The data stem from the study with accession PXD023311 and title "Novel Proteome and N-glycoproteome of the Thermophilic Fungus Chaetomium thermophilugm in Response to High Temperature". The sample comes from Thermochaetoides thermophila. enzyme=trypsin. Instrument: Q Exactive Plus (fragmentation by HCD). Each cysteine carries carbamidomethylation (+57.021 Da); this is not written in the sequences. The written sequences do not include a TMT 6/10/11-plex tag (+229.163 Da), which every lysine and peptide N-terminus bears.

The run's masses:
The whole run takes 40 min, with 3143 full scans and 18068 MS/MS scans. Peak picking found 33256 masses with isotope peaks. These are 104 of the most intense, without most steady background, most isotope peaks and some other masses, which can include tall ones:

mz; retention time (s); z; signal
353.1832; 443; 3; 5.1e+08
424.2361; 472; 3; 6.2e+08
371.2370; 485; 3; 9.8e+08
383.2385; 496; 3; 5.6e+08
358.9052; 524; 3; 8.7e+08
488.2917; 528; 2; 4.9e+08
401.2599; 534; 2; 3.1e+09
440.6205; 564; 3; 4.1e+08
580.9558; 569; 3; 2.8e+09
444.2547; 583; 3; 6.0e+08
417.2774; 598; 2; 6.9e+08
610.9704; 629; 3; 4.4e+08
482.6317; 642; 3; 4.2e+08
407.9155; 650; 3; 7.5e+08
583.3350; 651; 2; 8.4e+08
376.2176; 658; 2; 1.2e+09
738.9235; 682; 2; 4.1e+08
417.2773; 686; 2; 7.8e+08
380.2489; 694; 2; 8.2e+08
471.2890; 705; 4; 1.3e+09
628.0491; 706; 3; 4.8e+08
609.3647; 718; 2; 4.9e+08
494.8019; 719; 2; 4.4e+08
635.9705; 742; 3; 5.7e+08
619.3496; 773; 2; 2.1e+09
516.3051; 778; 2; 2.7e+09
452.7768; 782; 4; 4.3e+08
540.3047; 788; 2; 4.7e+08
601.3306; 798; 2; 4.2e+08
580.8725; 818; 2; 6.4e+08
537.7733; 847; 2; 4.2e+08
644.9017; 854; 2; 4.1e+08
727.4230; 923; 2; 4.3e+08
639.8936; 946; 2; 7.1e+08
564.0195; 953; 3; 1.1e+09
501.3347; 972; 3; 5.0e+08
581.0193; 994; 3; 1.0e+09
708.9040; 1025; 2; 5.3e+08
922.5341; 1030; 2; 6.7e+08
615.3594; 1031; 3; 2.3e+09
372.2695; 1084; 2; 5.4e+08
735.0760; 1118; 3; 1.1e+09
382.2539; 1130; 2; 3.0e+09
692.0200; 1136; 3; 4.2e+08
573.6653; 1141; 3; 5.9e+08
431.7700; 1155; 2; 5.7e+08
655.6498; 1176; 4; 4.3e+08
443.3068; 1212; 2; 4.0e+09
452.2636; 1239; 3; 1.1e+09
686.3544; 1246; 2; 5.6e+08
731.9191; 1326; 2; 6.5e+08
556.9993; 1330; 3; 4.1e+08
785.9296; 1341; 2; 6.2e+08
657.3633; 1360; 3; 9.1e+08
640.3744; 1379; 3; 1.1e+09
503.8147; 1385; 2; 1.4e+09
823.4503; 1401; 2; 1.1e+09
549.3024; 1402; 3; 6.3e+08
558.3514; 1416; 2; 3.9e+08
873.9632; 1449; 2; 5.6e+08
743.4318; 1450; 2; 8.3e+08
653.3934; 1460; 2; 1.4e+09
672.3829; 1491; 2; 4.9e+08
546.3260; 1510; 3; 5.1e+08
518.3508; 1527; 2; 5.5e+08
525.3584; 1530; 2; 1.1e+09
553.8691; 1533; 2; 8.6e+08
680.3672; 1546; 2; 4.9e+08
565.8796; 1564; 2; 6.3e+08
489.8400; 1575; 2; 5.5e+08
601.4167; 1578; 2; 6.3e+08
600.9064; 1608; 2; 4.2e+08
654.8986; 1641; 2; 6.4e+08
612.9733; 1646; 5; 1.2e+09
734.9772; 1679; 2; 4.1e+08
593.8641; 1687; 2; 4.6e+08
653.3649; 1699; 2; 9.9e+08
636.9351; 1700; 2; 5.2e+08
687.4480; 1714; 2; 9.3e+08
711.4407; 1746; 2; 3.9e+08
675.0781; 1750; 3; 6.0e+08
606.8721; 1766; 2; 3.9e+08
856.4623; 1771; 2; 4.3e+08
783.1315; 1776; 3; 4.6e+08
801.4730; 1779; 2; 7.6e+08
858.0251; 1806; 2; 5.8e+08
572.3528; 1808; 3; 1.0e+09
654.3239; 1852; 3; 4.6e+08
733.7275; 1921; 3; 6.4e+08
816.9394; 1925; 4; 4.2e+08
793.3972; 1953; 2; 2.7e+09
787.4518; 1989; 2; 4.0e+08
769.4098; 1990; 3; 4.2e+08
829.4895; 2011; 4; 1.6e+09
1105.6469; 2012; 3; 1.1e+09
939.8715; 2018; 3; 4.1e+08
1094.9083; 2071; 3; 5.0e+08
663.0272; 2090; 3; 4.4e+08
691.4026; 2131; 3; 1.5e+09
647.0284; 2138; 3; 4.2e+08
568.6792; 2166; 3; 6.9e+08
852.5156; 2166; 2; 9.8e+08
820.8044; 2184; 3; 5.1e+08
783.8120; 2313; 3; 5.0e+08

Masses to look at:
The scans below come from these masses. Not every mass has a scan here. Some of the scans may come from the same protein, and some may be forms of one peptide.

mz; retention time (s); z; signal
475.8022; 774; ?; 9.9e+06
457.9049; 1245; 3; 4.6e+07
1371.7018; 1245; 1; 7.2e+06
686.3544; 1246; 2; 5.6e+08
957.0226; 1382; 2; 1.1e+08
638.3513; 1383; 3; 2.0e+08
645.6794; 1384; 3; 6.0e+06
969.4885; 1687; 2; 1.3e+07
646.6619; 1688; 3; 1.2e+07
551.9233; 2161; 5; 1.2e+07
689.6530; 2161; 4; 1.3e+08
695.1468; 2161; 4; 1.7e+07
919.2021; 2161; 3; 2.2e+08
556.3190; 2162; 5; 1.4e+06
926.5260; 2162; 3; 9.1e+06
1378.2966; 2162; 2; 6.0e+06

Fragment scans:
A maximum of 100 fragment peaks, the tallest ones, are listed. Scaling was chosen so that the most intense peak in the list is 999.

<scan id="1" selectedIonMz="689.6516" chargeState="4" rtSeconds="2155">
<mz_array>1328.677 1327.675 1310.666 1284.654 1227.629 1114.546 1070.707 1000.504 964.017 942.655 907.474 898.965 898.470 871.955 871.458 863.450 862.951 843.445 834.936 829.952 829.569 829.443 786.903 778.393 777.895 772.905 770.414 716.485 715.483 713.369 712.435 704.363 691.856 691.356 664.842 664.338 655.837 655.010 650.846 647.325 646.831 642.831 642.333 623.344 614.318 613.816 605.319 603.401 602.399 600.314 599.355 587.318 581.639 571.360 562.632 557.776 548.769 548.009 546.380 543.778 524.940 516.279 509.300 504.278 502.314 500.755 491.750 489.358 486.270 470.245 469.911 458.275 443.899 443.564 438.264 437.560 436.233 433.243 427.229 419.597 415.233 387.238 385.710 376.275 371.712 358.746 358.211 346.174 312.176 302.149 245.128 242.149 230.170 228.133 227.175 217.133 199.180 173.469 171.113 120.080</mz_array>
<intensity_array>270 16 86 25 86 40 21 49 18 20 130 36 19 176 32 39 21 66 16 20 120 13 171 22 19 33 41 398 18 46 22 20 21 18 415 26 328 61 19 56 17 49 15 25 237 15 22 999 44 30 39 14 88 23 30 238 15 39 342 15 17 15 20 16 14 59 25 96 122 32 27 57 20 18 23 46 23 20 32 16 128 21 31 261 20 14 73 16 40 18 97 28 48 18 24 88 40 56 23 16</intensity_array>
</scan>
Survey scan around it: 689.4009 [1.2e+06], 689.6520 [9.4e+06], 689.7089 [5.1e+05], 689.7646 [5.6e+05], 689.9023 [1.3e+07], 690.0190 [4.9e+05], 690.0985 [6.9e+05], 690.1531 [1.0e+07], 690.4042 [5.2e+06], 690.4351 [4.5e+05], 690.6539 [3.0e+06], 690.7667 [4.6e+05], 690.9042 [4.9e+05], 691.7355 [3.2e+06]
Leading candidate: AHANFTENLTPFLGALLIGGLK
Estimated confidence: 99%
Annotation: 376.275 = y1; 489.358 = y2; 546.380 = y3; 603.401 = y4; 716.485 = y5; 358.746 = y5(2+); 829.569 = y6; 942.655 = y7; 1070.707 = y9; 438.264 = b2; 509.300 = b3; 623.344 = b4; 312.176 = b4(2+); 770.414 = b5; 385.710 = b5(2+); 871.458 = b6; 436.233 = b6(2+); 1000.504 = b7; 500.755 = b7(2+); 1114.546 = b8; 557.776 = b8(2+); 1227.629 = b9; 614.318 = b9(2+); 1328.677 = b10; 664.842 = b10(2+); 713.369 = b11(2+); 786.903 = b12(2+); 843.445 = b13(2+); 871.955 = b14(2+); 907.474 = b15(2+); 964.017 = b16(2+); 427.229 = b6-18(2+); 491.750 = b7-18(2+); 548.769 = b8-18(2+); 1310.666 = b10-18; 655.837 = b10-18(2+); 704.363 = b11-18(2+); 777.895 = b12-18(2+); 778.393 = b12-17(2+); 834.936 = b13-17(2+); 862.951 = b14-18(2+); 863.450 = b14-17(2+); 898.470 = b15-18(2+); 898.965 = b15-17(2+); 171.113 = internal LG; 199.180 = internal LL-28; 217.133 = internal PF-28; 227.175 = internal LL; 228.133 = internal NL; 242.149 = internal LGA; 245.128 = internal PF; 346.174 = internal TPF; 358.211 = internal PFL; 415.233 = internal PFLG; 486.270 = internal PFLGA; 599.355 = internal PFLGAL; 120.080 = imm(F); 230.170 = tag ion

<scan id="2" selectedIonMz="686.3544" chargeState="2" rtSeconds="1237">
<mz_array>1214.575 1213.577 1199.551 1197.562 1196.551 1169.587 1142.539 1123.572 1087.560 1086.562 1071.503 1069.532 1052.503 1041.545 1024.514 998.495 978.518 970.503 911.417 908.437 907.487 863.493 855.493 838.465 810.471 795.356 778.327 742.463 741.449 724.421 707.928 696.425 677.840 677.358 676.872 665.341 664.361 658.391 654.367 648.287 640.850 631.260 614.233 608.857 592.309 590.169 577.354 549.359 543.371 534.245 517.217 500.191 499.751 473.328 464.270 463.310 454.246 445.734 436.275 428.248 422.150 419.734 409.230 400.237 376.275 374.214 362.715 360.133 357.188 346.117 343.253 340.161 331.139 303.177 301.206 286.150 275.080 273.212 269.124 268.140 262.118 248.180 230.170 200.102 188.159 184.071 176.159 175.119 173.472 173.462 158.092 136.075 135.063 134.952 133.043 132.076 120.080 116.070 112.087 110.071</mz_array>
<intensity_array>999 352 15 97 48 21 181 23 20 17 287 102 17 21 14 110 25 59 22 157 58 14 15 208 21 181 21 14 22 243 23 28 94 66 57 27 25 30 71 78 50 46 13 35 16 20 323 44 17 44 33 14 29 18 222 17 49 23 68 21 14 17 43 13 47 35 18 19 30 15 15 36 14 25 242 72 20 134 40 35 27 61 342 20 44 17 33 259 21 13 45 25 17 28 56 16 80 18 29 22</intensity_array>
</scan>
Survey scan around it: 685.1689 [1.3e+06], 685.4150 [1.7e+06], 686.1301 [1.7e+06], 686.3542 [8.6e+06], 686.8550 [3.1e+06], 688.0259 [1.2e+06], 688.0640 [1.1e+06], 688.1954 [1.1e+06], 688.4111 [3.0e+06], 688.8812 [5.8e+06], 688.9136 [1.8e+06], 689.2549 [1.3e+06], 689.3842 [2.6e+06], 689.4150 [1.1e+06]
Leading candidate: AYLFNCAQR
Estimated confidence: 99%
Annotation: 175.119 = y1; 303.177 = y2; 374.214 = y3; 534.245 = y4; 648.287 = y5; 795.356 = y6; 908.437 = y7; 1071.503 = y8; 301.206 = b1; 464.270 = b2; 577.354 = b3; 724.421 = b4; 838.465 = b5; 998.495 = b6; 1069.532 = b7; 158.092 = y1-17; 286.150 = y2-17; 357.188 = y3-17; 517.217 = y4-17; 631.260 = y5-17; 778.327 = y6-17; 1052.503 = b7-17; 273.212 = a1; 436.275 = a2; 549.359 = a3; 696.425 = a4; 810.471 = a5; 970.503 = a6; 677.840 = parent-17(2+); 200.102 = internal AQ; 262.118 = internal FN; 275.080 = internal NC; 346.117 = internal NCA; 360.133 = internal CAQ; 422.150 = internal FNC; 112.087 = imm(R-17); 120.080 = imm(F); 133.043 = imm(C(cam)); 136.075 = imm(Y); 230.170 = tag ion

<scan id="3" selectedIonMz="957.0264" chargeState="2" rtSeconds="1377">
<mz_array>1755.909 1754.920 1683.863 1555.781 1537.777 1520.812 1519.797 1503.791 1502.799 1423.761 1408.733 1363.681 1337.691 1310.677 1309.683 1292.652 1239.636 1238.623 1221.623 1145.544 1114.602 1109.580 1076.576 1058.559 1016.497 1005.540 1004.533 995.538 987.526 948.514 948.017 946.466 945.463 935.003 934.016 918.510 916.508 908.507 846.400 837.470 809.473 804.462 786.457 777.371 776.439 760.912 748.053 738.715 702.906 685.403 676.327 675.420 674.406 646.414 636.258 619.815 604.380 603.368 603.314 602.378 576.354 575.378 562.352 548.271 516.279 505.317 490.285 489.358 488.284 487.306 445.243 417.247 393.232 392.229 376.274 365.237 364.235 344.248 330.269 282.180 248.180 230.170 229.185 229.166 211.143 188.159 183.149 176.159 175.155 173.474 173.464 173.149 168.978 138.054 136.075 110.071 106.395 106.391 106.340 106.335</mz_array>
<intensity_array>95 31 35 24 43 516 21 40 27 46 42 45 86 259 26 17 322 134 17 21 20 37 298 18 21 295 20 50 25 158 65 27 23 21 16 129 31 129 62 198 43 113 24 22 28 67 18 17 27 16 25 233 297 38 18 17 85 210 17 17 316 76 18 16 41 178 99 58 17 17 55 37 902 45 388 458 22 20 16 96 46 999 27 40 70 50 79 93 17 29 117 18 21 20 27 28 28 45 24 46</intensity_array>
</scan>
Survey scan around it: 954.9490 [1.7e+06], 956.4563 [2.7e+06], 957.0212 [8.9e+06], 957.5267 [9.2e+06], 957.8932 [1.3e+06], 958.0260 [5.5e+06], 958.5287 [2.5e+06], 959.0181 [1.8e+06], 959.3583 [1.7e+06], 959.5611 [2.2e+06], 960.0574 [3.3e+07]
Leading candidate: YPIAYASNEVAEK
Estimated confidence: 99%
Annotation: 376.274 = y1; 505.317 = y2; 576.354 = y3; 675.420 = y4; 804.462 = y5; 918.510 = y6; 1005.540 = y7; 1076.576 = y8; 1239.636 = y9; 1310.677 = y10; 1423.761 = y11; 1520.812 = y12; 760.912 = y12(2+); 393.232 = b1; 490.285 = b2; 603.368 = b3; 674.406 = b4; 837.470 = b5; 908.507 = b6; 995.538 = b7; 1109.580 = b8; 1238.623 = b9; 1337.691 = b10; 1408.733 = b11; 1537.777 = b12; 487.306 = y2-18; 786.457 = y5-18; 987.526 = y7-18; 1058.559 = y8-18; 1502.799 = y12-18; 1503.791 = y12-17; 365.237 = a1; 575.378 = a3; 646.414 = a4; 809.473 = a5; 948.017 = parent-18(2+); 948.514 = parent-17(2+); 183.149 = internal PI-28; 211.143 = internal PI; 282.180 = internal PIA; 445.243 = internal PIAY; 516.279 = internal PIAYA; 603.314 = internal PIAYAS; 136.075 = imm(Y); 230.170 = tag ion

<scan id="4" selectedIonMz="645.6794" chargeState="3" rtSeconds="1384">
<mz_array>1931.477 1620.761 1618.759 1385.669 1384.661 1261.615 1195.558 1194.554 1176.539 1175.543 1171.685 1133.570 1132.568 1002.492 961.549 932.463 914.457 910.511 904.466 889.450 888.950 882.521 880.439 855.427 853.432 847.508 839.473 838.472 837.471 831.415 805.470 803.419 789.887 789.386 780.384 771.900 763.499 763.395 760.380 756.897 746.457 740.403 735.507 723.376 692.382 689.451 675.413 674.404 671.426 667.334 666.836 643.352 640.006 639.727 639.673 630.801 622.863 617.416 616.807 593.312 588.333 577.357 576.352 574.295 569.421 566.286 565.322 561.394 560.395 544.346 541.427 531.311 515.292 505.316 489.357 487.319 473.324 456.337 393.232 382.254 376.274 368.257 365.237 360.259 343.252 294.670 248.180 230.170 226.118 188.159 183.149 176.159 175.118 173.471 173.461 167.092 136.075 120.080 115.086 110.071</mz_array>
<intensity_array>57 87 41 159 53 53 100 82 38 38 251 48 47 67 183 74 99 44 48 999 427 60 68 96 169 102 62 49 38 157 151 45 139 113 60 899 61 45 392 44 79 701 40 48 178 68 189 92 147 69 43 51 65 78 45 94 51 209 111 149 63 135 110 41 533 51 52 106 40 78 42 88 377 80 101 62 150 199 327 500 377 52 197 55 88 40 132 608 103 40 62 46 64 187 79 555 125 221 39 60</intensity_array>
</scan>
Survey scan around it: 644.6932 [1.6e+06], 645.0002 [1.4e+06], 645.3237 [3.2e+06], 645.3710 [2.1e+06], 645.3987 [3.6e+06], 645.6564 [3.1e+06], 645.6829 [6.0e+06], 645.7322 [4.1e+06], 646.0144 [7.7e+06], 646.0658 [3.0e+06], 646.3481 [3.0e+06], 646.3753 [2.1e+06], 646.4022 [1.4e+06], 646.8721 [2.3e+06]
Relative to scan 3, the neutral mass is about 21.98 Da heavier. Recurring here: that scan's b1, b4, b5, y1, y2, y3 and y4. Shifted by that mass, divided by the ion's charge: scan 3's y9 to 1261.615, y12(2+) to 771.900.
Leading candidate: YPIAYASNEVAEK with a sodium ion in place of a proton (+21.982 Da); the site is not settled
Estimated confidence: 90%
Annotation: 376.274 = y1; 505.316 = y2; 576.352 = y3; 675.413 = y4; 1261.615 = y9; 666.836 = y10(2+); 723.376 = y11(2+); 771.900 = y12(2+); 393.232 = b1; 674.404 = b4; 837.471 = b5; 763.395 = y12-17(2+); 365.237 = a1; 639.673 = parent-18(3+); 640.006 = parent-17(3+); 136.075 = imm(Y); 230.170 = tag ion; 667.334 = y10(2+) 13C

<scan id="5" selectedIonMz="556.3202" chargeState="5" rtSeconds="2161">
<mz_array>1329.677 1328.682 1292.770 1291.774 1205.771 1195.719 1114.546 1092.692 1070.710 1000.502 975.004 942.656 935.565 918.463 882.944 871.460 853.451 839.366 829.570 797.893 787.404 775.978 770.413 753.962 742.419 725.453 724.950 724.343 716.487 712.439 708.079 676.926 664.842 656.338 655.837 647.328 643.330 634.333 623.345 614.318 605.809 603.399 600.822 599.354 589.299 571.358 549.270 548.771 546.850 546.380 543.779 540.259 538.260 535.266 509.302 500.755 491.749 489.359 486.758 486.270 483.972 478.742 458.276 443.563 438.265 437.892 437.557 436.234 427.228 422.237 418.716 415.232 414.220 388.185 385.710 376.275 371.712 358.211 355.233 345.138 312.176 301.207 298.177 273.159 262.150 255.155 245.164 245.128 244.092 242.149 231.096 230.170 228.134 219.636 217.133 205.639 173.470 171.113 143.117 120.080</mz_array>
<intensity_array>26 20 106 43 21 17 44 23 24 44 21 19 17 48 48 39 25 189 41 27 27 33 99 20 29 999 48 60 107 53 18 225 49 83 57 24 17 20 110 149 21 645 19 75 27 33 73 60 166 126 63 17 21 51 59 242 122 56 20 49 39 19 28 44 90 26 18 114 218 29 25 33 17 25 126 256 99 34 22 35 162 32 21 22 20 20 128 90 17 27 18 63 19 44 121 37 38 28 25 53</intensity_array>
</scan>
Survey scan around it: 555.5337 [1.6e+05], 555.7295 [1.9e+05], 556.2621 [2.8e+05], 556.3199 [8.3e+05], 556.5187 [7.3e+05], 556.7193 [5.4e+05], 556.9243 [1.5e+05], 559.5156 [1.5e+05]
Leading candidate: none found

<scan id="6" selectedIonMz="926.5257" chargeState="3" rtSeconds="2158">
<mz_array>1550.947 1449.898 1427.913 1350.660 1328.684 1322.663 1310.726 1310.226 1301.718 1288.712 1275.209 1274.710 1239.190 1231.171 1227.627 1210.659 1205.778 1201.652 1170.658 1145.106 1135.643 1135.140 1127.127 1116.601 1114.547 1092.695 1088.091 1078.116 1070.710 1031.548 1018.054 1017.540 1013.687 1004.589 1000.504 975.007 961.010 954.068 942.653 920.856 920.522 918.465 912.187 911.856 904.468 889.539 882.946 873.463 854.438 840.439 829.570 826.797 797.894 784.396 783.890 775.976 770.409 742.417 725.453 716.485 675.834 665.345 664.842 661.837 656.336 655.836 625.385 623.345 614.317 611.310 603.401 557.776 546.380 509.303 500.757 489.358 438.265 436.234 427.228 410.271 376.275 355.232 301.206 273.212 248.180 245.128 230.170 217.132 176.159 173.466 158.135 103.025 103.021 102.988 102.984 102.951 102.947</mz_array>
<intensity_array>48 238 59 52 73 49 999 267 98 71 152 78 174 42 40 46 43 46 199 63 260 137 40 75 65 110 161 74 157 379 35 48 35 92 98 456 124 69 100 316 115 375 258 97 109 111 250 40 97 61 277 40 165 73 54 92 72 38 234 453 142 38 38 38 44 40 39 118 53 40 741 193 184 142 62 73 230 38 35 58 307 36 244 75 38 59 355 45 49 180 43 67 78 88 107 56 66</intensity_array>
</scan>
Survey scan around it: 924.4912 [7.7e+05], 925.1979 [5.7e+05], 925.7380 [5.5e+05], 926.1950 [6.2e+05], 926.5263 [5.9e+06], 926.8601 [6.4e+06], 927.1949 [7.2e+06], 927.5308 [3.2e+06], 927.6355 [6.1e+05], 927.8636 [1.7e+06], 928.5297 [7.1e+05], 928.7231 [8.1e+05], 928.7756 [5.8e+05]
Leading candidate: no reliable match

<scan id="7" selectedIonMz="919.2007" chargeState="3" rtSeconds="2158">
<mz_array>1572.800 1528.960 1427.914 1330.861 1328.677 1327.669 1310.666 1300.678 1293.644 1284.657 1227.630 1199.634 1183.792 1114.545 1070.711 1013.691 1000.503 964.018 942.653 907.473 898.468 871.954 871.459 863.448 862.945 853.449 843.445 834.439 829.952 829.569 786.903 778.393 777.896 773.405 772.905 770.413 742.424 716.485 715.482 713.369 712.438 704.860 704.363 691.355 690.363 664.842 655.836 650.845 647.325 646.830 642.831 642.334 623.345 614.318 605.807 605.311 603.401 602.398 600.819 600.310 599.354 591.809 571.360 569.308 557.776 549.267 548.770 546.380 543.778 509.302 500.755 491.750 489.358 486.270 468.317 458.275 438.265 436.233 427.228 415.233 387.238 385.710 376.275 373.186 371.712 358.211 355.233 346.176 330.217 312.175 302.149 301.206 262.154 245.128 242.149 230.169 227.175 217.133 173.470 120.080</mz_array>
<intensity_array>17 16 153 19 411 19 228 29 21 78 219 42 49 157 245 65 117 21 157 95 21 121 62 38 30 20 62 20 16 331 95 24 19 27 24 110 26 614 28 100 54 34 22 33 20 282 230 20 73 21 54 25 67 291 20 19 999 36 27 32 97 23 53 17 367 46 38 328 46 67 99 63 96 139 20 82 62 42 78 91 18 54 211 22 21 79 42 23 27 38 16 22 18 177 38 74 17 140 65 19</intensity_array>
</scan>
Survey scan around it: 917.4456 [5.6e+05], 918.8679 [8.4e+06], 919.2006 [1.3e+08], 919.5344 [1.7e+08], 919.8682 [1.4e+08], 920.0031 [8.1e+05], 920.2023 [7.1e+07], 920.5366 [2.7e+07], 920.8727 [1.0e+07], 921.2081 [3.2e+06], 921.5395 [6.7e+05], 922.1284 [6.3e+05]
Same neutral mass as scan 1, at another charge and at about the same time. Shared peaks include scan 1's y1, y2, y3, y4, y5, y6, y7 and y9.
Leading candidate: AHANFTENLTPFLGALLIGGLK
Estimated confidence: 99%
Annotation: 376.275 = y1; 489.358 = y2; 546.380 = y3; 603.401 = y4; 716.485 = y5; 829.569 = y6; 942.653 = y7; 1013.691 = y8; 1070.711 = y9; 1183.792 = y10; 1330.861 = y11; 1427.914 = y12; 1528.960 = y13; 301.206 = b1; 438.265 = b2; 509.302 = b3; 623.345 = b4; 312.175 = b4(2+); 770.413 = b5; 385.710 = b5(2+); 871.459 = b6; 436.233 = b6(2+); 1000.503 = b7; 500.755 = b7(2+); 1114.545 = b8; 557.776 = b8(2+); 1227.630 = b9; 614.318 = b9(2+); 1328.677 = b10; 664.842 = b10(2+); 713.369 = b11(2+); 1572.800 = b12; 786.903 = b12(2+); 843.445 = b13(2+); 871.954 = b14(2+); 907.473 = b15(2+); 964.018 = b16(2+); 853.449 = b6-18; 427.228 = b6-18(2+); 491.750 = b7-18(2+); 548.770 = b8-18(2+); 549.267 = b8-17(2+); 605.311 = b9-18(2+); 605.807 = b9-17(2+); 1310.666 = b10-18; 655.836 = b10-18(2+); 704.363 = b11-18(2+); 704.860 = b11-17(2+); 777.896 = b12-18(2+); 778.393 = b12-17(2+); 834.439 = b13-18(2+); 862.945 = b14-18(2+); 863.448 = b14-17(2+); 898.468 = b15-18(2+); 1199.634 = a9; 1300.678 = a10; 217.133 = internal PF-28; 227.175 = internal LL; 242.149 = internal LGA; 245.128 = internal PF; 346.176 = internal TPF; 355.233 = internal LGAL; 358.211 = internal PFL; 415.233 = internal PFLG; 486.270 = internal PFLGA; 599.354 = internal PFLGAL; 120.080 = imm(F); 230.169 = tag ion

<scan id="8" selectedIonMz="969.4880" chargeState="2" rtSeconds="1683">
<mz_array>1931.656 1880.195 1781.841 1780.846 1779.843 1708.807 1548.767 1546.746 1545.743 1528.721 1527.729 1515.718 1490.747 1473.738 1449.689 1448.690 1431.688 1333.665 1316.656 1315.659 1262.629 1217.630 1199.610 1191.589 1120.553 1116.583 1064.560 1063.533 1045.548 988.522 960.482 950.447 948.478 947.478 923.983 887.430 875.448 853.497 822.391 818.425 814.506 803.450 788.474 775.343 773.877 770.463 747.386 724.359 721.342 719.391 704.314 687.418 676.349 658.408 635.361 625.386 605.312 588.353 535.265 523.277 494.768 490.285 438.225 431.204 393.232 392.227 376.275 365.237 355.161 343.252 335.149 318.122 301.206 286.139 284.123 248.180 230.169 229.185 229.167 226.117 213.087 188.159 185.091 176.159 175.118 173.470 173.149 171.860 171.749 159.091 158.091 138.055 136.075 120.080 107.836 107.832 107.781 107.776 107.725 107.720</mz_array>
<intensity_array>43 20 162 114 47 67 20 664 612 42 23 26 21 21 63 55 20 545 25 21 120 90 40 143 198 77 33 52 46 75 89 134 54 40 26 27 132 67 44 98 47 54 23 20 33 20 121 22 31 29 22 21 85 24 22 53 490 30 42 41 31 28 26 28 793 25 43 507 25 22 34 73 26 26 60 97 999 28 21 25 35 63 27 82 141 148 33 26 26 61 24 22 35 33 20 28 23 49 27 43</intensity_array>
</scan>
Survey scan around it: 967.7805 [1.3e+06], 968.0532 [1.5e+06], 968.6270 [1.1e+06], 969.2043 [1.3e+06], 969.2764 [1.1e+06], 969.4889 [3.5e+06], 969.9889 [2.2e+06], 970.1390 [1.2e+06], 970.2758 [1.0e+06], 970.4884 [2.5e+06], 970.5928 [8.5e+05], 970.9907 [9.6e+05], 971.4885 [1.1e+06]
Leading candidate: YPDAAAGLGATWSLCR
Estimated confidence: 99%
Annotation: 175.118 = y1; 335.149 = y2; 535.265 = y4; 721.342 = y5; 822.391 = y6; 950.447 = y8; 1063.533 = y9; 1120.553 = y10; 1191.589 = y11; 1262.629 = y12; 1333.665 = y13; 1448.690 = y14; 1545.743 = y15; 393.232 = b1; 490.285 = b2; 605.312 = b3; 676.349 = b4; 747.386 = b5; 818.425 = b6; 875.448 = b7; 988.522 = b8; 1045.548 = b9; 1116.583 = b10; 1217.630 = b11; 1490.747 = b13; 158.091 = y1-17; 318.122 = y2-17; 431.204 = y3-17; 704.314 = y5-17; 1315.659 = y13-18; 1527.729 = y15-18; 1528.721 = y15-17; 365.237 = a1; 719.391 = a5; 960.482 = parent-18(2+); 185.091 = internal PD-28; 213.087 = internal PD; 284.123 = internal PDA; 355.161 = internal PDAA; 136.075 = imm(Y); 159.091 = imm(W); 230.169 = tag ion; 1316.656 = y13-18 13C; 1449.689 = y14 13C; 1546.746 = y15 13C

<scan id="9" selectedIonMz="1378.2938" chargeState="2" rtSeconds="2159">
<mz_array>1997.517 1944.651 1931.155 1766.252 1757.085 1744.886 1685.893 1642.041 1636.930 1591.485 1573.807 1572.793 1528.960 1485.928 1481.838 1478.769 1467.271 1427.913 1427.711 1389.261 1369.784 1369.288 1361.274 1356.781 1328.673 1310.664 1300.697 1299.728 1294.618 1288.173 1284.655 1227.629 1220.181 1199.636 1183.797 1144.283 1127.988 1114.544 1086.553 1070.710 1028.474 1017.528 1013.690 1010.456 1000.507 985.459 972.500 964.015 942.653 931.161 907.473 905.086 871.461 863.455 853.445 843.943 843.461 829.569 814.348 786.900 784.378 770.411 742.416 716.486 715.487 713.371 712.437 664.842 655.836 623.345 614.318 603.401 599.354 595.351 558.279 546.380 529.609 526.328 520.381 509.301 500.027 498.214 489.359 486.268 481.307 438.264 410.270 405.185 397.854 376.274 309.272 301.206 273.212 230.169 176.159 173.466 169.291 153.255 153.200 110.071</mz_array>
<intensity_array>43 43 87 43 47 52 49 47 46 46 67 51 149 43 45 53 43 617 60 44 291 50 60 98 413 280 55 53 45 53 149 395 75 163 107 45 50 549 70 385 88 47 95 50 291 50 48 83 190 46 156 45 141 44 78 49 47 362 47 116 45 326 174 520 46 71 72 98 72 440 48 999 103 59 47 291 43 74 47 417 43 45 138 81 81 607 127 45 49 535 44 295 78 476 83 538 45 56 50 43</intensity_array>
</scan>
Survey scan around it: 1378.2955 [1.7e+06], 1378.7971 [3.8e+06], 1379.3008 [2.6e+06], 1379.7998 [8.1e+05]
The same neutral mass as scan 1, at another charge and at about the same time. The peaks in common include that scan's y1, y2, y3, y4, y5, y6, y7 and y9.
Leading candidate: AHANFTENLTPFLGALLIGGLK
Estimated confidence: 99%
Annotation: 376.274 = y1; 489.359 = y2; 546.380 = y3; 603.401 = y4; 716.486 = y5; 829.569 = y6; 942.653 = y7; 1013.690 = y8; 1070.710 = y9; 1183.797 = y10; 1427.913 = y12; 1528.960 = y13; 1642.041 = y14; 301.206 = b1; 438.264 = b2; 509.301 = b3; 623.345 = b4; 770.411 = b5; 871.461 = b6; 1000.507 = b7; 1114.544 = b8; 1227.629 = b9; 1328.673 = b10; 713.371 = b11(2+); 1572.793 = b12; 786.900 = b12(2+); 1685.893 = b13; 907.473 = b15(2+); 964.015 = b16(2+); 853.445 = b6-18; 1310.664 = b10-18; 273.212 = a1; 410.270 = a2; 481.307 = a3; 595.351 = a4; 742.416 = a5; 843.461 = a6; 1086.553 = a8; 1199.636 = a9; 1369.288 = parent-18(2+); 1369.784 = parent-17(2+); 486.268 = internal PFLGA; 599.354 = internal PFLGAL; 110.071 = imm(H); 230.169 = tag ion; 1573.807 = b12 13C

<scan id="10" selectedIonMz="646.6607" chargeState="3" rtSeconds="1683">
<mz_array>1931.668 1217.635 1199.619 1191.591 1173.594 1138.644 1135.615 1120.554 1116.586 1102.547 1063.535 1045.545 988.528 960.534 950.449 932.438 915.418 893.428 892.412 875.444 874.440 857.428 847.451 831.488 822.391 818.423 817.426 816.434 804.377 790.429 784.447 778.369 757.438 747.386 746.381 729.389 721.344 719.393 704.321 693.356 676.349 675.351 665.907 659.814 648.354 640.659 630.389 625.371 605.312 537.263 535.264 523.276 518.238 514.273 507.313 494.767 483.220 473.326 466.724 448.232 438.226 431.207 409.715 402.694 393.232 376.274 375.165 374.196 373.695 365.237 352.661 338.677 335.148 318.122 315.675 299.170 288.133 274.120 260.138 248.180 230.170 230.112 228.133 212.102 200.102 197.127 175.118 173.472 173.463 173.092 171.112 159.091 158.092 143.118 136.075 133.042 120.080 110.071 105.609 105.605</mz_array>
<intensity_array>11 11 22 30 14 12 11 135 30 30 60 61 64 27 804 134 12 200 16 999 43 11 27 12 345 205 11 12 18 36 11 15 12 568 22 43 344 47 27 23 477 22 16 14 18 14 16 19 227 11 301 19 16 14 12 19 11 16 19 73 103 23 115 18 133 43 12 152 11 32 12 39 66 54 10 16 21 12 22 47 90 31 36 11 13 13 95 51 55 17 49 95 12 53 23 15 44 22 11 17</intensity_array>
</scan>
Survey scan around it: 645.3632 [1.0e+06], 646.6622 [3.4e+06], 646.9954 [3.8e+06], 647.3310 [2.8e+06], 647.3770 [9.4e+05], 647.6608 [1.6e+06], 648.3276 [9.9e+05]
Same neutral mass as scan 8, in a different charge state and at about the same time. The peaks in common include that scan's y2, y4, y5, y6, y8, y9, y10 and y11.
Leading candidate: YPDAAAGLGATWSLCR
Estimated confidence: 99%
Annotation: 175.118 = y1; 335.148 = y2; 448.232 = y3; 535.264 = y4; 721.344 = y5; 822.391 = y6; 893.428 = y7; 950.449 = y8; 1063.535 = y9; 1120.554 = y10; 1191.591 = y11; 393.232 = b1; 605.312 = b3; 676.349 = b4; 747.386 = b5; 818.423 = b6; 875.444 = b7; 988.528 = b8; 1045.545 = b9; 1116.586 = b10; 1217.635 = b11; 158.092 = y1-17; 318.122 = y2-17; 431.207 = y3-17; 518.238 = y4-17; 704.321 = y5-17; 352.661 = y5-17(2+); 804.377 = y6-18; 402.694 = y6-18(2+); 932.438 = y8-18; 466.724 = y8-18(2+); 1102.547 = y10-18; 857.428 = b7-18; 1199.619 = b11-18; 365.237 = a1; 648.354 = a4; 719.393 = a5; 790.429 = a6; 847.451 = a7; 960.534 = a8; 640.659 = parent-18(3+); 143.118 = internal GL-28; 171.112 = internal GL; 173.092 = internal AT; 200.102 = internal AAG; 212.102 = internal GAT-18; 228.133 = internal GLG; 230.112 = internal GAT; 260.138 = internal TW-28; 274.120 = internal WS; 288.133 = internal TW; 299.170 = internal AGLG; 375.165 = internal TWS; 483.220 = internal PDAAAG; 133.042 = imm(C(cam)); 136.075 = imm(Y); 159.091 = imm(W); 230.170 = tag ion

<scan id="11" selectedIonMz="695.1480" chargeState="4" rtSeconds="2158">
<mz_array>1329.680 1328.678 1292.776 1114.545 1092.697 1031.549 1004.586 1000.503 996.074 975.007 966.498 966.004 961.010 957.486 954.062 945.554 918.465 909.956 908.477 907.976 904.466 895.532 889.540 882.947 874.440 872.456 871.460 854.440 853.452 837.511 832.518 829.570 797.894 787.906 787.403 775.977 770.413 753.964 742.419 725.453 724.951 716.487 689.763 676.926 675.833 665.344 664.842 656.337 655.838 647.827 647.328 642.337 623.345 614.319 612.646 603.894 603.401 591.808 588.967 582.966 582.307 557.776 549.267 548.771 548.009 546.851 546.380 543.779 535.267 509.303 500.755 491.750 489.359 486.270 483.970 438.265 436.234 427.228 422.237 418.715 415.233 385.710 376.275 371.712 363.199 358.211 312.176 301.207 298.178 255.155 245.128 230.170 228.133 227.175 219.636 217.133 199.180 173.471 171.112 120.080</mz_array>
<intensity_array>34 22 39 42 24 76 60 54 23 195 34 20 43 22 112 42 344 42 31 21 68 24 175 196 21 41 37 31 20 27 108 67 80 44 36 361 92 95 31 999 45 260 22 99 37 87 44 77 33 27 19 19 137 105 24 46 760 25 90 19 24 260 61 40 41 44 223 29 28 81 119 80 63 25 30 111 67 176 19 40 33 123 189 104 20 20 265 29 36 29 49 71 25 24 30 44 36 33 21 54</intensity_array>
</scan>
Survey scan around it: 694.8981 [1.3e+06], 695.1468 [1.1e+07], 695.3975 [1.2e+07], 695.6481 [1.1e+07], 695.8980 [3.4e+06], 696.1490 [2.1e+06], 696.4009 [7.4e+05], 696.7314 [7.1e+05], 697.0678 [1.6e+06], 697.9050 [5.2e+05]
Leading candidate: unknown

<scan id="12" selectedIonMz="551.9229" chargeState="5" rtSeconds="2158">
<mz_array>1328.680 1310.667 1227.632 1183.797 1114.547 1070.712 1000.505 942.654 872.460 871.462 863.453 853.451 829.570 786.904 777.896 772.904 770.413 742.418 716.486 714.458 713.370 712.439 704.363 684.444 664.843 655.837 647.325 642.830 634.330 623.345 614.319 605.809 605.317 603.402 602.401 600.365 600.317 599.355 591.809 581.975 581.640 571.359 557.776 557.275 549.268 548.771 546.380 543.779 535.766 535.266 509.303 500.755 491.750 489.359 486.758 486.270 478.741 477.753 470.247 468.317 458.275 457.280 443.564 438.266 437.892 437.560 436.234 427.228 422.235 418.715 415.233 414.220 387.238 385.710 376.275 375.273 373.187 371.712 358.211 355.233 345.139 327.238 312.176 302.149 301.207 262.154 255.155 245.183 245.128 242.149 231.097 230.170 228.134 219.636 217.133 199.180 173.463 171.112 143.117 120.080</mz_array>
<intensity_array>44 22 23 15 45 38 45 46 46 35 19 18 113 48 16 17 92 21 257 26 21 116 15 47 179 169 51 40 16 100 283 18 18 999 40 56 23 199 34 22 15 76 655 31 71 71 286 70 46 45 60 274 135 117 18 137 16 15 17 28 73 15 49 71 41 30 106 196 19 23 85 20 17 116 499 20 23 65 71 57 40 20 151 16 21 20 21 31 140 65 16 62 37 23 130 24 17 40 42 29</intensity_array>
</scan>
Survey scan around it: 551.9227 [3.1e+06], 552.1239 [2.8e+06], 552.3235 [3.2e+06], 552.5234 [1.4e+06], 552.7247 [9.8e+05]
The same neutral mass as scan 1, at another charge and at about the same time. The peaks in common include scan 1's y1, y2, y3, y4, y5, y6, y7 and y9.
Leading candidate: AHANFTENLTPFLGALLIGGLK
Estimated confidence: 99%
Annotation: 376.275 = y1; 489.359 = y2; 245.183 = y2(2+); 546.380 = y3; 603.402 = y4; 716.486 = y5; 829.570 = y6; 942.654 = y7; 1070.712 = y9; 1183.797 = y10; 714.458 = y12(2+); 301.207 = b1; 438.266 = b2; 219.636 = b2(2+); 509.303 = b3; 255.155 = b3(2+); 623.345 = b4; 312.176 = b4(2+); 770.413 = b5; 385.710 = b5(2+); 871.462 = b6; 436.234 = b6(2+); 1000.505 = b7; 500.755 = b7(2+); 1114.547 = b8; 557.776 = b8(2+); 1227.632 = b9; 614.319 = b9(2+); 1328.680 = b10; 664.843 = b10(2+); 713.370 = b11(2+); 786.904 = b12(2+); 853.451 = b6-18; 427.228 = b6-18(2+); 491.750 = b7-18(2+); 548.771 = b8-18(2+); 549.268 = b8-17(2+); 605.317 = b9-18(2+); 605.809 = b9-17(2+); 1310.667 = b10-18; 655.837 = b10-18(2+); 704.363 = b11-18(2+); 777.896 = b12-18(2+); 742.418 = a5; 143.117 = internal LG-28; 171.112 = internal LG; 217.133 = internal PF-28; 228.134 = internal NL; 231.097 = internal TE; 242.149 = internal LGA; 245.128 = internal PF; 345.139 = internal TEN; 355.233 = internal LGAL; 358.211 = internal PFL; 415.233 = internal PFLG; 486.270 = internal PFLGA; 599.355 = internal PFLGAL; 120.080 = imm(F); 230.170 = tag ion

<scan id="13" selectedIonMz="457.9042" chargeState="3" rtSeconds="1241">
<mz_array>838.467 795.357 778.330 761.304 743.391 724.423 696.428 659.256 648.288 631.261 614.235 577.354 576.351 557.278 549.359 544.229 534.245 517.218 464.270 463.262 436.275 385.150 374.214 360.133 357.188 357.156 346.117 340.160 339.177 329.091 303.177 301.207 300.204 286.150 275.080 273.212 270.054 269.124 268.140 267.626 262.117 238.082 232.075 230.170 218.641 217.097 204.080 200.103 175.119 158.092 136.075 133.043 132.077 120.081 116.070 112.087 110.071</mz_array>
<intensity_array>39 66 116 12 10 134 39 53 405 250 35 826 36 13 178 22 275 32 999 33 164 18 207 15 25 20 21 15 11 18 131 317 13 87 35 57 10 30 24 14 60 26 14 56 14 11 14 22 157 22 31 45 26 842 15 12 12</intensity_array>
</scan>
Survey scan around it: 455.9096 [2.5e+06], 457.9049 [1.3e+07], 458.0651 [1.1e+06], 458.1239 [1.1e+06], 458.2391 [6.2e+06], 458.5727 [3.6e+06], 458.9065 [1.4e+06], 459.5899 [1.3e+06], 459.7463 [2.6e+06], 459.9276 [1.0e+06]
The same neutral mass as scan 2, in a different charge state and at about the same time. The peaks in common include that scan's b4, b5, y1, y2, y3, y4, y5 and y6.
Leading candidate: AYLFNCAQR
Estimated confidence: 99%
Annotation: 175.119 = y1; 303.177 = y2; 374.214 = y3; 534.245 = y4; 267.626 = y4(2+); 648.288 = y5; 795.357 = y6; 301.207 = b1; 464.270 = b2; 577.354 = b3; 724.423 = b4; 838.467 = b5; 158.092 = y1-17; 286.150 = y2-17; 357.188 = y3-17; 517.218 = y4-17; 631.261 = y5-17; 778.330 = y6-17; 273.212 = a1; 436.275 = a2; 549.359 = a3; 696.428 = a4; 200.103 = internal AQ; 204.080 = internal CA-28; 232.075 = internal CA; 262.117 = internal FN; 275.080 = internal NC; 346.117 = internal NCA; 360.133 = internal CAQ; 112.087 = imm(R-17); 120.081 = imm(F); 133.043 = imm(C(cam)); 136.075 = imm(Y); 230.170 = tag ion

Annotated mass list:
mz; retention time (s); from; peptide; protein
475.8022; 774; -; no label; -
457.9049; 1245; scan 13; AYLFNCAQR; Glutathione S-transferase-like protein (G0SGH6)
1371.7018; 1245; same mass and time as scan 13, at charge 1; AYLFNCAQR; Glutathione S-transferase-like protein (G0SGH6)
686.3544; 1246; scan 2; AYLFNCAQR; Glutathione S-transferase-like protein (G0SGH6)
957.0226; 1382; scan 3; YPIAYASNEVAEK; Glutathione S-transferase-like protein (G0SGH6)
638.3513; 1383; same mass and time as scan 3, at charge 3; YPIAYASNEVAEK; Glutathione S-transferase-like protein (G0SGH6)
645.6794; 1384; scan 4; YPIAYASNEVAEK + a sodium ion in place of a proton (+21.982 Da) (site open); Glutathione S-transferase-like protein (G0SGH6)
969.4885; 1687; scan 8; YPDAAAGLGATWSLCR; Glutathione S-transferase-like protein (G0SGH6)
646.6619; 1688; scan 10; YPDAAAGLGATWSLCR; Glutathione S-transferase-like protein (G0SGH6)
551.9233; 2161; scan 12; AHANFTENLTPFLGALLIGGLK; Glutathione S-transferase-like protein (G0SGH6)
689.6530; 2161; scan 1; AHANFTENLTPFLGALLIGGLK; Glutathione S-transferase-like protein (G0SGH6)
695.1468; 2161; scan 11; no label; -
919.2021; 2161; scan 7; AHANFTENLTPFLGALLIGGLK; Glutathione S-transferase-like protein (G0SGH6)
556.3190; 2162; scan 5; no label; -
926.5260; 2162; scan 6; no label; -
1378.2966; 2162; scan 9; AHANFTENLTPFLGALLIGGLK; Glutathione S-transferase-like protein (G0SGH6)

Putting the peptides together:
- Scans 1, 2, 3, 4, 7, 8, 9, 10, 12 and 13: 4 peptides of Glutathione S-transferase-like protein (CTHT_0066360, G0SGH6, Chaetomium thermophilum). These scans cover residues 43-55 and 59-105 of its 149 residues.